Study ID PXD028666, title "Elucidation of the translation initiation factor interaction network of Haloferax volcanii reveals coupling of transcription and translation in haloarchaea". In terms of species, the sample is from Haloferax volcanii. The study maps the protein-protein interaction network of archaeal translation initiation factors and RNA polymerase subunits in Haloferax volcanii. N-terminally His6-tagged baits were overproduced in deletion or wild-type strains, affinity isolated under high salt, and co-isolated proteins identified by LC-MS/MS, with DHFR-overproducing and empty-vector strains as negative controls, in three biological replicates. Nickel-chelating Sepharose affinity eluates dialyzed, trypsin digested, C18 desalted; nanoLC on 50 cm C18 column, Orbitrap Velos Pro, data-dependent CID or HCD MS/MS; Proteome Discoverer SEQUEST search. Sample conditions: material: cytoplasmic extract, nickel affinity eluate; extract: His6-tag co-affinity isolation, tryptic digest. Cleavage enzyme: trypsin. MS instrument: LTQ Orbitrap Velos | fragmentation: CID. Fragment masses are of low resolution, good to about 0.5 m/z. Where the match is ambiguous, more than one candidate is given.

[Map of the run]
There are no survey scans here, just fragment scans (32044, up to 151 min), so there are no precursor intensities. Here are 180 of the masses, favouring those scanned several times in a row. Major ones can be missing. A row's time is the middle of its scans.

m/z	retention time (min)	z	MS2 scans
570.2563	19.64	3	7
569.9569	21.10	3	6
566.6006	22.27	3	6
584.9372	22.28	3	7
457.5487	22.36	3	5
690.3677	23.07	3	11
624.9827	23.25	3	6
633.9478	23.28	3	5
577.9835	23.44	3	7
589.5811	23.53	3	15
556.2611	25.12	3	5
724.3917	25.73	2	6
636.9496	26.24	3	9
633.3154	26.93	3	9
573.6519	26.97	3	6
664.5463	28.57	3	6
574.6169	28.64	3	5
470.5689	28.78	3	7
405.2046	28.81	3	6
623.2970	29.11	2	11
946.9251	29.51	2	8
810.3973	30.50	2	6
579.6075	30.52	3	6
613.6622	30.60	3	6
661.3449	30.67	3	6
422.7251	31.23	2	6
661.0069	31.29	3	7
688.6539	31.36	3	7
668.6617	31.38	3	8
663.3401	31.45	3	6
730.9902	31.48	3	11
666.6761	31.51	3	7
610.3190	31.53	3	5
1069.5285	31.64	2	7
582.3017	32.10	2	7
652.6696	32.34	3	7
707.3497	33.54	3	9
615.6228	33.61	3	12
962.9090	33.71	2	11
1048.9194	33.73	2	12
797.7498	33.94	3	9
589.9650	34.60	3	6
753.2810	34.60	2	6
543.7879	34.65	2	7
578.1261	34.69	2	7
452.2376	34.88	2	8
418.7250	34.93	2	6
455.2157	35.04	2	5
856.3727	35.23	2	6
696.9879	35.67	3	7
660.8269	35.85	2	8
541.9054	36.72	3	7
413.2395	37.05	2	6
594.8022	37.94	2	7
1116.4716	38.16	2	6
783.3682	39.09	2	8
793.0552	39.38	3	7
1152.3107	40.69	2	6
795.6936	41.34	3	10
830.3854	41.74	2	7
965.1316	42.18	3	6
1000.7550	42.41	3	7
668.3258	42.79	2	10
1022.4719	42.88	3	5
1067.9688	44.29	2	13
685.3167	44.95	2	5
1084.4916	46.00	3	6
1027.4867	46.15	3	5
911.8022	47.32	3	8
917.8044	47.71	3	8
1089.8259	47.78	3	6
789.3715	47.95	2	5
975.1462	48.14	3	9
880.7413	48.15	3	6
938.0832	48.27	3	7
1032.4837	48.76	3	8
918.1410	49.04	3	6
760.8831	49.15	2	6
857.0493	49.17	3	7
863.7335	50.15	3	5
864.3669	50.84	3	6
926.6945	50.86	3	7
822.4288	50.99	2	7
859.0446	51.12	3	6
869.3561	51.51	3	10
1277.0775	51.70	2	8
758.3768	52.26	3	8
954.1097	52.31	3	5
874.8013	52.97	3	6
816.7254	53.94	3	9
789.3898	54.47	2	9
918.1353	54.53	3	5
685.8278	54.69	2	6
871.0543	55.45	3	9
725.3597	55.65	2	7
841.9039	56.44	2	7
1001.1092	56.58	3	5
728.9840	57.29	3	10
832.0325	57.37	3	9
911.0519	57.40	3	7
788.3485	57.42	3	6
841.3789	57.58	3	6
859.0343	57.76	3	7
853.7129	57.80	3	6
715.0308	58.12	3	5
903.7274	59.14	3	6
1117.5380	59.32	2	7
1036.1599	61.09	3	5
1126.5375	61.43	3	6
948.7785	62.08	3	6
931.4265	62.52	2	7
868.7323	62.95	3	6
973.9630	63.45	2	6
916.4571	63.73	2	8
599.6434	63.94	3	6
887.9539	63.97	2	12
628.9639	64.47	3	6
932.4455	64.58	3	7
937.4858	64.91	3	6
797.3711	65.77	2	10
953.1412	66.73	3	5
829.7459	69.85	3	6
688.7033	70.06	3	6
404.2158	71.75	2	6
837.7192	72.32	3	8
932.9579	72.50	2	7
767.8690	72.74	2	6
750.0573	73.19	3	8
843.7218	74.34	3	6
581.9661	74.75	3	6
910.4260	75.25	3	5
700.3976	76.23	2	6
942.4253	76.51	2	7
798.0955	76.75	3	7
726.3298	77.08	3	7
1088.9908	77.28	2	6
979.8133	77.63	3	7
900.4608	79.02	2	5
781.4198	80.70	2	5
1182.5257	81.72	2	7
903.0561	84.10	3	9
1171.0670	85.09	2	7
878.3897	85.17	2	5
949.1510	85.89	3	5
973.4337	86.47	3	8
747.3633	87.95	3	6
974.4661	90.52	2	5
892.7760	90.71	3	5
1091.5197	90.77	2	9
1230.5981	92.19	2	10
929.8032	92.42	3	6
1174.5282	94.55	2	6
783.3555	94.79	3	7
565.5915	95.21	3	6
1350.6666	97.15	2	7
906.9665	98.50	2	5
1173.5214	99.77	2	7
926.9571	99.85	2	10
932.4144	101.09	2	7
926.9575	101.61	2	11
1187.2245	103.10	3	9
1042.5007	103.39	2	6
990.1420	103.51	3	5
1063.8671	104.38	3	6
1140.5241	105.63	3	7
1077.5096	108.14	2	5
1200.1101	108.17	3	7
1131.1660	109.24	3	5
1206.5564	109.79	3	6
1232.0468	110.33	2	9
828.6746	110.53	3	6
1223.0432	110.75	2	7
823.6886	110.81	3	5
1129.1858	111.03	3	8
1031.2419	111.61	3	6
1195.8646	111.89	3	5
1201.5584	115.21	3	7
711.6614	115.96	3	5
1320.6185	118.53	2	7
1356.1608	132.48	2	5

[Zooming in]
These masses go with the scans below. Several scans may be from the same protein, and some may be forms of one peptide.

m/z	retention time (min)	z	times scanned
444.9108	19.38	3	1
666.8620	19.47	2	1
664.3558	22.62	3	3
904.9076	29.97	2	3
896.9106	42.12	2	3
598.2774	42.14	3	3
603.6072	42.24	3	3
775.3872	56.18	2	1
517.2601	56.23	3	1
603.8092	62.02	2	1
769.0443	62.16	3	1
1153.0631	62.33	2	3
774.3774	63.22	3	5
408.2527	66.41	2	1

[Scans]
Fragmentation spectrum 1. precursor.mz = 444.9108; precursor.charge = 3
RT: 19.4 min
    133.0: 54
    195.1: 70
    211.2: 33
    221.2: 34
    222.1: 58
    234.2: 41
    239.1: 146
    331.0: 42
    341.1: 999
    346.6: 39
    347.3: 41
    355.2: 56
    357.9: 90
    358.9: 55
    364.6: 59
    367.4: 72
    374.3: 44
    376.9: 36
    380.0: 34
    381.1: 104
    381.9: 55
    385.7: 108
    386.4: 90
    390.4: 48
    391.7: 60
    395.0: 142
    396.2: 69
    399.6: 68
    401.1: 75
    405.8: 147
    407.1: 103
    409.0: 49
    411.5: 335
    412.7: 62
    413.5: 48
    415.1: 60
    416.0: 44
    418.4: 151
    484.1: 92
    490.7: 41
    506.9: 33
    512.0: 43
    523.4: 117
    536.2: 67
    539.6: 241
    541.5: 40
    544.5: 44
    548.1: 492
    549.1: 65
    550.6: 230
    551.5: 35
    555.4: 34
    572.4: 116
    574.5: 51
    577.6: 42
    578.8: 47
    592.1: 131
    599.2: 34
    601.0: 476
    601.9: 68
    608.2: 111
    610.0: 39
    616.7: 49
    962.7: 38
Possible sequences: {"THKAWHKPITN": "99%"}
Protein: Lrp/AsnC family transcriptional regulator (JK351_17830, A0A8T5C575)
Fragment assignments:
133.0,y1+
234.2,y2+
347.3,y3+
572.4,y5+
484.1,y8++
548.1,y9++
411.5,y10+++
239.1,b2+
381.1,b6++
550.6,b9++
601.0,b10++
592.1,b10-H2O++
211.2,a2+

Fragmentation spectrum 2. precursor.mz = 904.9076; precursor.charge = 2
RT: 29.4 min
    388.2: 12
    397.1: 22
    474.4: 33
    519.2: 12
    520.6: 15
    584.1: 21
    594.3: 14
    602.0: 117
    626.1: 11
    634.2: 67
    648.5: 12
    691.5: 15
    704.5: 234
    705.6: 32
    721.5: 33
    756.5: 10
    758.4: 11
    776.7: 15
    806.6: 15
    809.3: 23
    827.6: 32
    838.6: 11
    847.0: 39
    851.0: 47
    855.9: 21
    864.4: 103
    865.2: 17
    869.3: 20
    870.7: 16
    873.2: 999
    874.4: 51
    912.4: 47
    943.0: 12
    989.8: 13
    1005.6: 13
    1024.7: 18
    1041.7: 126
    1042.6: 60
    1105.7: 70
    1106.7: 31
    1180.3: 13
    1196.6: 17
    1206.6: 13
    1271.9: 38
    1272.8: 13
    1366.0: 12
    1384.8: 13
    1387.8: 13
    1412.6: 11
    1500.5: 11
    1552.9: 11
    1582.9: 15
Possible sequences: {"ALNEDGRM[+15.9949]SDTELGER": "90%"}
Protein: Lrp/AsnC family transcriptional regulator (JK351_17830, A0A8T5C575)
Fragment assignments:
474.4,y4+
704.5,y6+
634.2,y11++
1105.7,b10+
705.6,y6+ M+1
1106.7,b10+ M+1

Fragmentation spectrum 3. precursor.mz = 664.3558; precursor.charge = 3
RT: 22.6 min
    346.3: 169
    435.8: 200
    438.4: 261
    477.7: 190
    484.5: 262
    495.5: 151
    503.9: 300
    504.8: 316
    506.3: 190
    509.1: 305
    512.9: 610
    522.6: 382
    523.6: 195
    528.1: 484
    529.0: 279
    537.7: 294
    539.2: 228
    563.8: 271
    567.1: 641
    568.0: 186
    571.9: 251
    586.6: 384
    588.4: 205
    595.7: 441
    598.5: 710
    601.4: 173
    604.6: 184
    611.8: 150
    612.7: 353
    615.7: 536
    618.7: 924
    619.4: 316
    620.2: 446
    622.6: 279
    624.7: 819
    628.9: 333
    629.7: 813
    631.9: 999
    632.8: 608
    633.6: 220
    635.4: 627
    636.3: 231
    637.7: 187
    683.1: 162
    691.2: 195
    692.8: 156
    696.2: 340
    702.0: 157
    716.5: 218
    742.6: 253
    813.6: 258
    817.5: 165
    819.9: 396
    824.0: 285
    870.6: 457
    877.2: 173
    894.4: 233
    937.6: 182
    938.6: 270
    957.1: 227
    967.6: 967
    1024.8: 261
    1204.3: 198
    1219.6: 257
Possible sequences: {"VRGPGGNGNKSPGPGAQATIR": "90%"}
Protein: Small ribosomal subunit protein uS11 (rps11, A0A558G968)
Fragment assignments:
588.4,y5+
716.5,y7+
813.6,y8+
870.6,y9+
435.8,y9++
967.6,y10+
484.5,y10++
509.1,y16+++
937.6,b10+
512.9,b11++
506.3,b6-H2O+
528.1,y11++ or y17+++

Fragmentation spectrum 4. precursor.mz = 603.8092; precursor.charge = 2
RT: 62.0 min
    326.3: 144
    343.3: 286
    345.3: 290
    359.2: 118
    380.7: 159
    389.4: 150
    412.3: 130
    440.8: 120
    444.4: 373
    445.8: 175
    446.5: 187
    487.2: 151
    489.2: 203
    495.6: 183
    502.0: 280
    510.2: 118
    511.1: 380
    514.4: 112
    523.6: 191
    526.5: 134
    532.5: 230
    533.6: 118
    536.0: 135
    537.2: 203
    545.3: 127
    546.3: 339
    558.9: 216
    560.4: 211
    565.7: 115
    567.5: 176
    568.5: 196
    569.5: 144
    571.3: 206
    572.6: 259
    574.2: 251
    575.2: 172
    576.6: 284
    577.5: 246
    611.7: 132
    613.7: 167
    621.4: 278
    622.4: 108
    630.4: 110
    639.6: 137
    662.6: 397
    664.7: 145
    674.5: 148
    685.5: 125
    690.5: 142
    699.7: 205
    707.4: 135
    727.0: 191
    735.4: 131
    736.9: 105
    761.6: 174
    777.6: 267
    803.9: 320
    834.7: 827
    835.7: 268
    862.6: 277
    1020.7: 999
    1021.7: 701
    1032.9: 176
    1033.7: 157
Possible sequences: {"SVGEGDAFVAVR": "99%"}
Protein: Phosphoenolpyruvate synthase (ppsA, A0A558G8R4)
Fragment assignments:
444.4,y4+
662.6,y6+
777.6,y7+
389.4,y7++
834.7,y8+
1020.7,y10+
511.1,y10++
862.6,b9+
412.3,b5-H2O+
345.3,y3+ or a4+
835.7,y8+ M+1
1021.7,y10+ M+1

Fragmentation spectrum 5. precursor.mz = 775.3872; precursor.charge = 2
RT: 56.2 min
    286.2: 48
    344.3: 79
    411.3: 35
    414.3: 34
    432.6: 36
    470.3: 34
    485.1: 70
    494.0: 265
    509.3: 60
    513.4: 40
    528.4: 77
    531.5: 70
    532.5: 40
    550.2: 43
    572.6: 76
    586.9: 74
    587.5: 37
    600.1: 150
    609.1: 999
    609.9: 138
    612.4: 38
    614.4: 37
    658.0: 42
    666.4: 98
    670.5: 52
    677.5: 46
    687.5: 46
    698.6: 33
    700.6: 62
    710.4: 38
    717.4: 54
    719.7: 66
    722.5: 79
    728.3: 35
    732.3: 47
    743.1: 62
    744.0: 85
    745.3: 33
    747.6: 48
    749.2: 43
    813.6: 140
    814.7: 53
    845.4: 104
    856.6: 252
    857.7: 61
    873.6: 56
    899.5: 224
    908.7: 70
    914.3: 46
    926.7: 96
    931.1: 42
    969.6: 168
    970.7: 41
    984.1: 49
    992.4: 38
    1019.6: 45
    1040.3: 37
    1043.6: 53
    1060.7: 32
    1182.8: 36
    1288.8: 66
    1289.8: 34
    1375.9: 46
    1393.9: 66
Possible sequences: {"MSDTELGERVGLSR": "99%"}
Protein: Lrp/AsnC family transcriptional regulator (JK351_17830, A0A8T5C575)
Fragment assignments:
531.5,y5+
687.5,y6+
873.6,y8+
494.0,y9++
609.1,y11++
666.4,y12++
1019.6,b9+
414.3,y4-H2O+
856.6,y8-NH3+
969.6,y9-NH3+
600.1,y11-H2O++
845.4,b8-H2O+
857.7,y8-NH3+ M+1
970.7,y9-NH3+ M+1

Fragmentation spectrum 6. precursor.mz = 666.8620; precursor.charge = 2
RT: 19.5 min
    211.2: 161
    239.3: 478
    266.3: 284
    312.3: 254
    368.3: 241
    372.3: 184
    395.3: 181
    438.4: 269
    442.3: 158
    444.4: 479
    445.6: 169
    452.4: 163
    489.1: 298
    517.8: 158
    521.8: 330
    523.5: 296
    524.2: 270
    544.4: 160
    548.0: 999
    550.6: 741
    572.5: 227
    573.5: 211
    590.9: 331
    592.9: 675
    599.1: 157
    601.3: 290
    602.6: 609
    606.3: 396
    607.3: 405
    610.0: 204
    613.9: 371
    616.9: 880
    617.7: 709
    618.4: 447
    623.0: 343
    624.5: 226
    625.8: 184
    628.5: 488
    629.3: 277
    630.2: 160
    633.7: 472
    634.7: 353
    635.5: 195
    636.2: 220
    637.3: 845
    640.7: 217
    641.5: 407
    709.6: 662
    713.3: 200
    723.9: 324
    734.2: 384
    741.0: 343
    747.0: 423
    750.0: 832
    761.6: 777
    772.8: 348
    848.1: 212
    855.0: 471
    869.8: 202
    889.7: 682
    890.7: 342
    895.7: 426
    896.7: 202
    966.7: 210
Same neutral mass as scan 1, at another charge and at about the same time. Recurring here: scan 1's b2+, y5+ and y9++.
Possible sequences: {"THKAWHKPITN": "99%"}
Protein: Lrp/AsnC family transcriptional regulator (JK351_17830, A0A8T5C575)
Fragment assignments:
444.4,y4+
572.5,y5+
709.6,y6+
895.7,y7+
966.7,y8+
548.0,y9++
239.3,b2+
438.4,b4+
624.5,b5+
761.6,b6+
889.7,b7+
445.6,b7++
890.7,b7+ M+1
896.7,y7+ M+1

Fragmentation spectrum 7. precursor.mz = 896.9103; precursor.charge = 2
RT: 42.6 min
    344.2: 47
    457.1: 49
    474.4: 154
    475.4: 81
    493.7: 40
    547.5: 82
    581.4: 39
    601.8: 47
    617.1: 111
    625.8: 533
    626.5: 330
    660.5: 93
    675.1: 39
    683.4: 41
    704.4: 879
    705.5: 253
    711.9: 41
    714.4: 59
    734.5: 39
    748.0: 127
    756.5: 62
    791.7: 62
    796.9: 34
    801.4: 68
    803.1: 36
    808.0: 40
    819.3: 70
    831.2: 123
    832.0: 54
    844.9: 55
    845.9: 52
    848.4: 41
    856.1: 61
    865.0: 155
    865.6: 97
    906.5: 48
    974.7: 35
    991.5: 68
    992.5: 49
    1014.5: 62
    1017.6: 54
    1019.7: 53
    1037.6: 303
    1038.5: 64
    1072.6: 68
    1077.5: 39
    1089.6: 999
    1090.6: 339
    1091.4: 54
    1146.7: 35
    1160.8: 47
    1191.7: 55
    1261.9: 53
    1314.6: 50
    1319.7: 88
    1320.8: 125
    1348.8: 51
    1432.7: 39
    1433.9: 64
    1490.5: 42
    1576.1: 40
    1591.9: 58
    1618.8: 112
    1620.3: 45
Compared with scan 2, the neutral mass is about 15.99 Da lighter. Recurring here: scan 2's y4+ and y6+. Moved by the same mass, divided by the ion's charge: that scan's b10+ to 1089.6, y11++ to 625.8.
Possible sequences: {"ALNEDGRMSDTELGER": "99%"}
Protein: Lrp/AsnC family transcriptional regulator (JK351_17830, A0A8T5C575)
Fragment assignments:
474.4,y4+
704.4,y6+
906.5,y8+
1037.6,y9+
625.8,y11++
683.4,y12++
748.0,y13++
756.5,b7+
974.7,b9+
1089.6,b10+
1319.7,b12+
660.5,b12++
1432.7,b13+
1618.8,b15+
344.2,y3-NH3+
801.4,y7-H2O+
617.1,y11-H2O++
1348.8,y12-NH3+
1072.6,b10-NH3+
705.5,y6+ M+1
1038.5,y9+ M+1
1090.6,b10+ M+1

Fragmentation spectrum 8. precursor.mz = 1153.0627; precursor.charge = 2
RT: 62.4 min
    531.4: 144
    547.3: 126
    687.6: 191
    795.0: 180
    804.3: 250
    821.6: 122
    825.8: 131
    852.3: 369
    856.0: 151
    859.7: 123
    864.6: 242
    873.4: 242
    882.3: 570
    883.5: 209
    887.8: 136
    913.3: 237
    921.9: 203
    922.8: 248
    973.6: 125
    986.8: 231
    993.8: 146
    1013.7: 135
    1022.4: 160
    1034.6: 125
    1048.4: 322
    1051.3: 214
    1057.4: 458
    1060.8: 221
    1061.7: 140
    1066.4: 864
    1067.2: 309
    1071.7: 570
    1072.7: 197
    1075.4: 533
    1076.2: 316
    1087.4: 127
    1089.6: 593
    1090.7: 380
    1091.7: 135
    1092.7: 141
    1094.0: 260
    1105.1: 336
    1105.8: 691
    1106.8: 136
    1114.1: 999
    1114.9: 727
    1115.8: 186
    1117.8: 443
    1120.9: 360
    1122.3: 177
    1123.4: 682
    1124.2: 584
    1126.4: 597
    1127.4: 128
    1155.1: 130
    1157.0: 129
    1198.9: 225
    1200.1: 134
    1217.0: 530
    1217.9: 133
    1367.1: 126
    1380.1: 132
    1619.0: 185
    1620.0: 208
Compared with scan 7, this peptide measures about 512.30 Da heavier. The peaks in common include scan 7's b10+. Moved by the same mass, divided by the ion's charge: that scan's y4+ to 986.8 (y9+ here), y6+ to 1217.0 (y11+ here), y11++ to 882.3 (y16++ here).
Possible sequences: {"ALNEDGRMSDTELGERVGLSR": "99%"}
Protein: Lrp/AsnC family transcriptional regulator (JK351_17830, A0A8T5C575)
Fragment assignments:
531.4,y5+
687.6,y6+
873.4,y8+
986.8,y9+
1217.0,y11+
882.3,y16++
1117.8,y20++
1089.6,b10+
1090.7,b10+ M+1
1217.9,y11+ M+1

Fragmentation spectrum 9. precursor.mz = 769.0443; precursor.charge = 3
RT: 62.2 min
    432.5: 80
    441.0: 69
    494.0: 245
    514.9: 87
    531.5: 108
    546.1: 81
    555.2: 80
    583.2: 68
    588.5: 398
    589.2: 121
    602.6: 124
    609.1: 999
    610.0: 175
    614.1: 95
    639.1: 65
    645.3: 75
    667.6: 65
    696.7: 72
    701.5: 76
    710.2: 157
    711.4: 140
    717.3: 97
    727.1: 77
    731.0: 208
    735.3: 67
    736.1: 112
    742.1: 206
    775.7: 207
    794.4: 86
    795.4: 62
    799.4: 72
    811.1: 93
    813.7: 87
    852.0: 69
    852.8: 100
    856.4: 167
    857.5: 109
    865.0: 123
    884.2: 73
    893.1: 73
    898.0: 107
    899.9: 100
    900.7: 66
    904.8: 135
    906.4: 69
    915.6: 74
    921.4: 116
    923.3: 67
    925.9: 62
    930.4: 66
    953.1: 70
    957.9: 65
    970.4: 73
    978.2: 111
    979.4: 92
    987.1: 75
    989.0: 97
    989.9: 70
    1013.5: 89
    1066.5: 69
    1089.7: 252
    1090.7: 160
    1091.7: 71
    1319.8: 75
Compared with scan 5, the neutral mass is about 755.35 Da heavier. Shared peaks include that scan's y5+, y9++ and y11++.
Possible sequences: {"ALNEDGRMSDTELGERVGLSR": "90%"}
Protein: Lrp/AsnC family transcriptional regulator (JK351_17830, A0A8T5C575)
Fragment assignments:
432.5,y4+
531.5,y5+
494.0,y9++
609.1,y11++
710.2,y13++
775.7,y14++
588.5,y16+++
717.3,b13++
799.4,y7-NH3+
856.4,y8-NH3+
583.2,b6-NH3+
1013.5,b19-H2O++
857.5,y8-NH3+ M+1

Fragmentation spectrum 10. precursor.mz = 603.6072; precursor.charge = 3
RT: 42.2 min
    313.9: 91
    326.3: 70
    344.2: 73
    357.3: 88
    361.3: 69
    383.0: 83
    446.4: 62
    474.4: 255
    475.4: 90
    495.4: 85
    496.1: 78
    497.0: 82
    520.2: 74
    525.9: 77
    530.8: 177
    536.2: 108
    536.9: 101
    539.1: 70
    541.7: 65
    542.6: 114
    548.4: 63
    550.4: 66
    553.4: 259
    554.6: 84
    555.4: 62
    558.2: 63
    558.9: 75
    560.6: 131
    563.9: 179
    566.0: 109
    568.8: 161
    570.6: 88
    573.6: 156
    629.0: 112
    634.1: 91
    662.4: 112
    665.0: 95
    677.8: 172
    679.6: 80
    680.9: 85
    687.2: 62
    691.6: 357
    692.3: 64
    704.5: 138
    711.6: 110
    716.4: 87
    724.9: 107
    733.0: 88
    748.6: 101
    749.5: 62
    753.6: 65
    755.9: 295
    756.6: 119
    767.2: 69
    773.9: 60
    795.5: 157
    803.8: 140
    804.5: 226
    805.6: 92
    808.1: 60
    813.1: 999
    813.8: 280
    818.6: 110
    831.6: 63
Same neutral mass as scan 2, at another charge, but 13 min later. Recurring here: scan 2's y4+, y6+ and y11++.
Possible sequences: {"ALNEDGRM[+15.9949]SDTELGER": "99%"}
Protein: Lrp/AsnC family transcriptional regulator (JK351_17830, A0A8T5C575)
Fragment assignments:
361.3,y3+
474.4,y4+
704.5,y6+
634.1,y11++
691.6,y12++
755.9,y13++
813.1,y14++
756.6,b7+
553.4,b10++
724.9,b13++
753.6,b14++
475.4,y4+ M+1

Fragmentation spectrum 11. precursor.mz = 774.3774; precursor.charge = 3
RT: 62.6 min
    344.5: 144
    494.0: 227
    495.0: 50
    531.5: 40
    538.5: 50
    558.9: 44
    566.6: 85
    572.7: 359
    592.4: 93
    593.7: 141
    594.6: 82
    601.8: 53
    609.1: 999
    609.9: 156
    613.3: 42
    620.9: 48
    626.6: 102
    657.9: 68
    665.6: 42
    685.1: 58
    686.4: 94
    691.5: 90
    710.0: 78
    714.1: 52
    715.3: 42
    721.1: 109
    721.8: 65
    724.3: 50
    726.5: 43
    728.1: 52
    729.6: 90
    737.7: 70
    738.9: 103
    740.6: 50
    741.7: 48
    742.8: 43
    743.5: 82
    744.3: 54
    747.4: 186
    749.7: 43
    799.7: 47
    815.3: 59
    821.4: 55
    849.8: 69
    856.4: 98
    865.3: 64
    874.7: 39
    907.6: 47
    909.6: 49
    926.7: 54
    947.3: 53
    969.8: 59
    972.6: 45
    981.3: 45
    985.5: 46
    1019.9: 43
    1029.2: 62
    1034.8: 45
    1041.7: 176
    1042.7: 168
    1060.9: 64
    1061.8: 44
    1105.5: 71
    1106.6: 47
Relative to scan 9, the neutral mass is about 16.00 Da heavier. Shared peaks include scan 9's y5+, y9++, y11++ and y13++. Shifted by that mass, divided by the ion's charge: that scan's y16+++ to 593.7.
Possible sequences: {"ALNEDGRM[+15.9949]SDTELGERVGLSR": "90%"}
Protein: Lrp/AsnC family transcriptional regulator (JK351_17830, A0A8T5C575)
Fragment assignments:
531.5,y5+
344.5,y6++
494.0,y9++
609.1,y11++
710.0,y13++
593.7,y16+++
1105.5,b10+
856.4,y8-NH3+
1106.6,b10+ M+1

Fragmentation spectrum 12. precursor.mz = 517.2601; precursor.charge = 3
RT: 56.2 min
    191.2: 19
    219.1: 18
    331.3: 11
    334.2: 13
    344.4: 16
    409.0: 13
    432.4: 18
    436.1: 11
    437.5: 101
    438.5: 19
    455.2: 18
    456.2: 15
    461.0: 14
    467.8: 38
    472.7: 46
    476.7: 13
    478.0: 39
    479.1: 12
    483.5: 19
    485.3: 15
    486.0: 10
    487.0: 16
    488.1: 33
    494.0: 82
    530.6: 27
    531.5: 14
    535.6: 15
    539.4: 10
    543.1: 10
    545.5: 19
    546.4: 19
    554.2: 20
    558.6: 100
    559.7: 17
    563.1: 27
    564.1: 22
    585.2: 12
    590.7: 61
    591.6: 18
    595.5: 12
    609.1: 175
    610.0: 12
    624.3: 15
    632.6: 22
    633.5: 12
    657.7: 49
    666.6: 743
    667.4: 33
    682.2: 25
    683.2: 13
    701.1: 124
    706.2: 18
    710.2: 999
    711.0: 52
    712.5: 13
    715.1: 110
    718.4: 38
The same neutral mass as scan 5, at another charge and at about the same time. The peaks in common include scan 5's y9++, y11++ and y12++.
Possible sequences: {"MSDTELGERVGLSR": "99%"}
Protein: Lrp/AsnC family transcriptional regulator (JK351_17830, A0A8T5C575)
Fragment assignments:
437.5,y8++
494.0,y9++
558.6,y10++
609.1,y11++
666.6,y12++
710.2,y13++
701.1,y13-H2O++

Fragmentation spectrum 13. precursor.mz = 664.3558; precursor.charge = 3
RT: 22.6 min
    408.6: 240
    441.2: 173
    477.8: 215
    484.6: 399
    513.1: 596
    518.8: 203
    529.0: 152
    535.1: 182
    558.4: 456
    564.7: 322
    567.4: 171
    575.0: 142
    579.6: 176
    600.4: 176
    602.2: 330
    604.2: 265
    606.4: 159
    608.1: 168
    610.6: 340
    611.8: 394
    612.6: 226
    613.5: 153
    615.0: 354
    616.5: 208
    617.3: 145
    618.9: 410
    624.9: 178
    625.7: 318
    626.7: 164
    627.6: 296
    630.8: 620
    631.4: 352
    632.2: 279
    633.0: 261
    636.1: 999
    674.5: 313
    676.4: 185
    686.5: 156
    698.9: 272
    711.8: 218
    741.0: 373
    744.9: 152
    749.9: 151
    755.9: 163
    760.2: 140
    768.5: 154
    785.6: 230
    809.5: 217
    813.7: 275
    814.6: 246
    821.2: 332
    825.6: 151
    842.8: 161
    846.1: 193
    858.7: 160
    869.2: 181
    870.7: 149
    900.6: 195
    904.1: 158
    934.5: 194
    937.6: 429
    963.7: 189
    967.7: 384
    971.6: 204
Same precursor as scan 3 and at about the same time. The peaks in common include scan 3's b10+, b11++, y8+, y9+, y10+ and y10++.
Possible sequences: {"VRGPGGNGNKSPGPGAQATIR": "90%"}
Protein: Small ribosomal subunit protein uS11 (rps11, A0A558G968)
Fragment assignments:
813.7,y8+
870.7,y9+
967.7,y10+
484.6,y10++
809.5,b9+
937.6,b10+
513.1,b11++

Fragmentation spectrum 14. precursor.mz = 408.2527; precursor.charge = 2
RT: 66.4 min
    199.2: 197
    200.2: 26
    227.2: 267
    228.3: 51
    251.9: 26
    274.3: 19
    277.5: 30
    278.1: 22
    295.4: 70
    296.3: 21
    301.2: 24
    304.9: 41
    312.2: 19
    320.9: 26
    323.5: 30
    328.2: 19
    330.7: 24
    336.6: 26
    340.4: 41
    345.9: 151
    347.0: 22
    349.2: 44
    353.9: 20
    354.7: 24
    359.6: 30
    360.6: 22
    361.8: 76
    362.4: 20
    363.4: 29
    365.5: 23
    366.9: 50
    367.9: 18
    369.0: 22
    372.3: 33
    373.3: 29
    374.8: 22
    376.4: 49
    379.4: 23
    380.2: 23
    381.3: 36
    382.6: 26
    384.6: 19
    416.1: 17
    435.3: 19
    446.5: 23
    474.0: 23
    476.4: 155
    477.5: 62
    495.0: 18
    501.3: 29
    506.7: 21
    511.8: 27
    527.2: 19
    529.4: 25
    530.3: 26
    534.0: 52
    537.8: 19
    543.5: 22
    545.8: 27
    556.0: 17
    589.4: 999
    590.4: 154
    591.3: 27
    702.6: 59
Possible sequences: {"LLLDSVR": "25%"}
Protein: Phosphoenolpyruvate synthase (ppsA, A0A558G8R4), if the peptide is right
Fragment assignments:
476.4,y4+
589.4,y5+
702.6,y6+
227.2,b2+
340.4,b3+
199.2,a2+
477.5,y4+ M+1
590.4,y5+ M+1

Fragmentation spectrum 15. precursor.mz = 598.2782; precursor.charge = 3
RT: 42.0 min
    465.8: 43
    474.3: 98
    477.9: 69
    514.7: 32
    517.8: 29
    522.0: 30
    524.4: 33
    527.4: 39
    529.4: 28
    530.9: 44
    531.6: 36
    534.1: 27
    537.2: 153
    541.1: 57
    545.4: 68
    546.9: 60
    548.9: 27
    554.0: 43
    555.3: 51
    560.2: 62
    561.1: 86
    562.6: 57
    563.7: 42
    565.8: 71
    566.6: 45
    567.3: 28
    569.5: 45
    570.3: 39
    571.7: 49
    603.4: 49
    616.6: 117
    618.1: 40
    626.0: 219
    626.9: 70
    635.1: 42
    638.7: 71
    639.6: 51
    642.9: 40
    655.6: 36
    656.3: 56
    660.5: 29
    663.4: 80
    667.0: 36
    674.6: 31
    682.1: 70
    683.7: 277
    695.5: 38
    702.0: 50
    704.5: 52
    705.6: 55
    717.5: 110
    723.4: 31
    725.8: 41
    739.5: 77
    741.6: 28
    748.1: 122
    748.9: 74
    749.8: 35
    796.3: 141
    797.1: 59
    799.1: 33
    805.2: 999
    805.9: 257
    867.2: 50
The same neutral mass as scan 7, at another charge. The peaks in common include that scan's y4+, y11++, y12++ and y13++.
Possible sequences: {"ALNEDGRMSDTELGER": "90%"}
Protein: Lrp/AsnC family transcriptional regulator (JK351_17830, A0A8T5C575)
Fragment assignments:
474.3,y4+
626.0,y11++
683.7,y12++
748.1,y13++
805.2,y14++

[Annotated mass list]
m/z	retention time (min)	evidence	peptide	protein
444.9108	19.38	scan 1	THKAWHKPITN	Lrp/AsnC family transcriptional regulator (A0A8T5C575)
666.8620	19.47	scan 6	THKAWHKPITN	Lrp/AsnC family transcriptional regulator (A0A8T5C575)
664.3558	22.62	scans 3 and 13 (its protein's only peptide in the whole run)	VRGPGGNGNKSPGPGAQATIR	rps11 (rests on one peptide)
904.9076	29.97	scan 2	ALNEDGRM[+15.9949]SDTELGER	Lrp/AsnC family transcriptional regulator (A0A8T5C575)
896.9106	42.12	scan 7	ALNEDGRMSDTELGER	Lrp/AsnC family transcriptional regulator (A0A8T5C575)
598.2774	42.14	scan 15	ALNEDGRMSDTELGER	Lrp/AsnC family transcriptional regulator (A0A8T5C575)
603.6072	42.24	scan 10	ALNEDGRM[+15.9949]SDTELGER	Lrp/AsnC family transcriptional regulator (A0A8T5C575)
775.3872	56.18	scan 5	MSDTELGERVGLSR	Lrp/AsnC family transcriptional regulator (A0A8T5C575)
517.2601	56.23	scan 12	MSDTELGERVGLSR	Lrp/AsnC family transcriptional regulator (A0A8T5C575)
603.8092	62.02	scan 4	SVGEGDAFVAVR	ppsA
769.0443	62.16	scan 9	ALNEDGRMSDTELGERVGLSR	Lrp/AsnC family transcriptional regulator (A0A8T5C575)
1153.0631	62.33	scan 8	ALNEDGRMSDTELGERVGLSR	Lrp/AsnC family transcriptional regulator (A0A8T5C575)
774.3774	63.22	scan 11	ALNEDGRM[+15.9949]SDTELGERVGLSR	Lrp/AsnC family transcriptional regulator (A0A8T5C575)
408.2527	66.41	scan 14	LLLDSVR (only a guess)	ppsA, if the peptide is right

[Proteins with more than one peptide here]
- Scans 1, 2, 5, 6, 7, 8, 9, 10, 11, 12 and 15: 4 peptides of Lrp/AsnC family transcriptional regulator (JK351_17830, A0A8T5C575). These scans cover residues 35-55 and 164-174 of its 174 residues.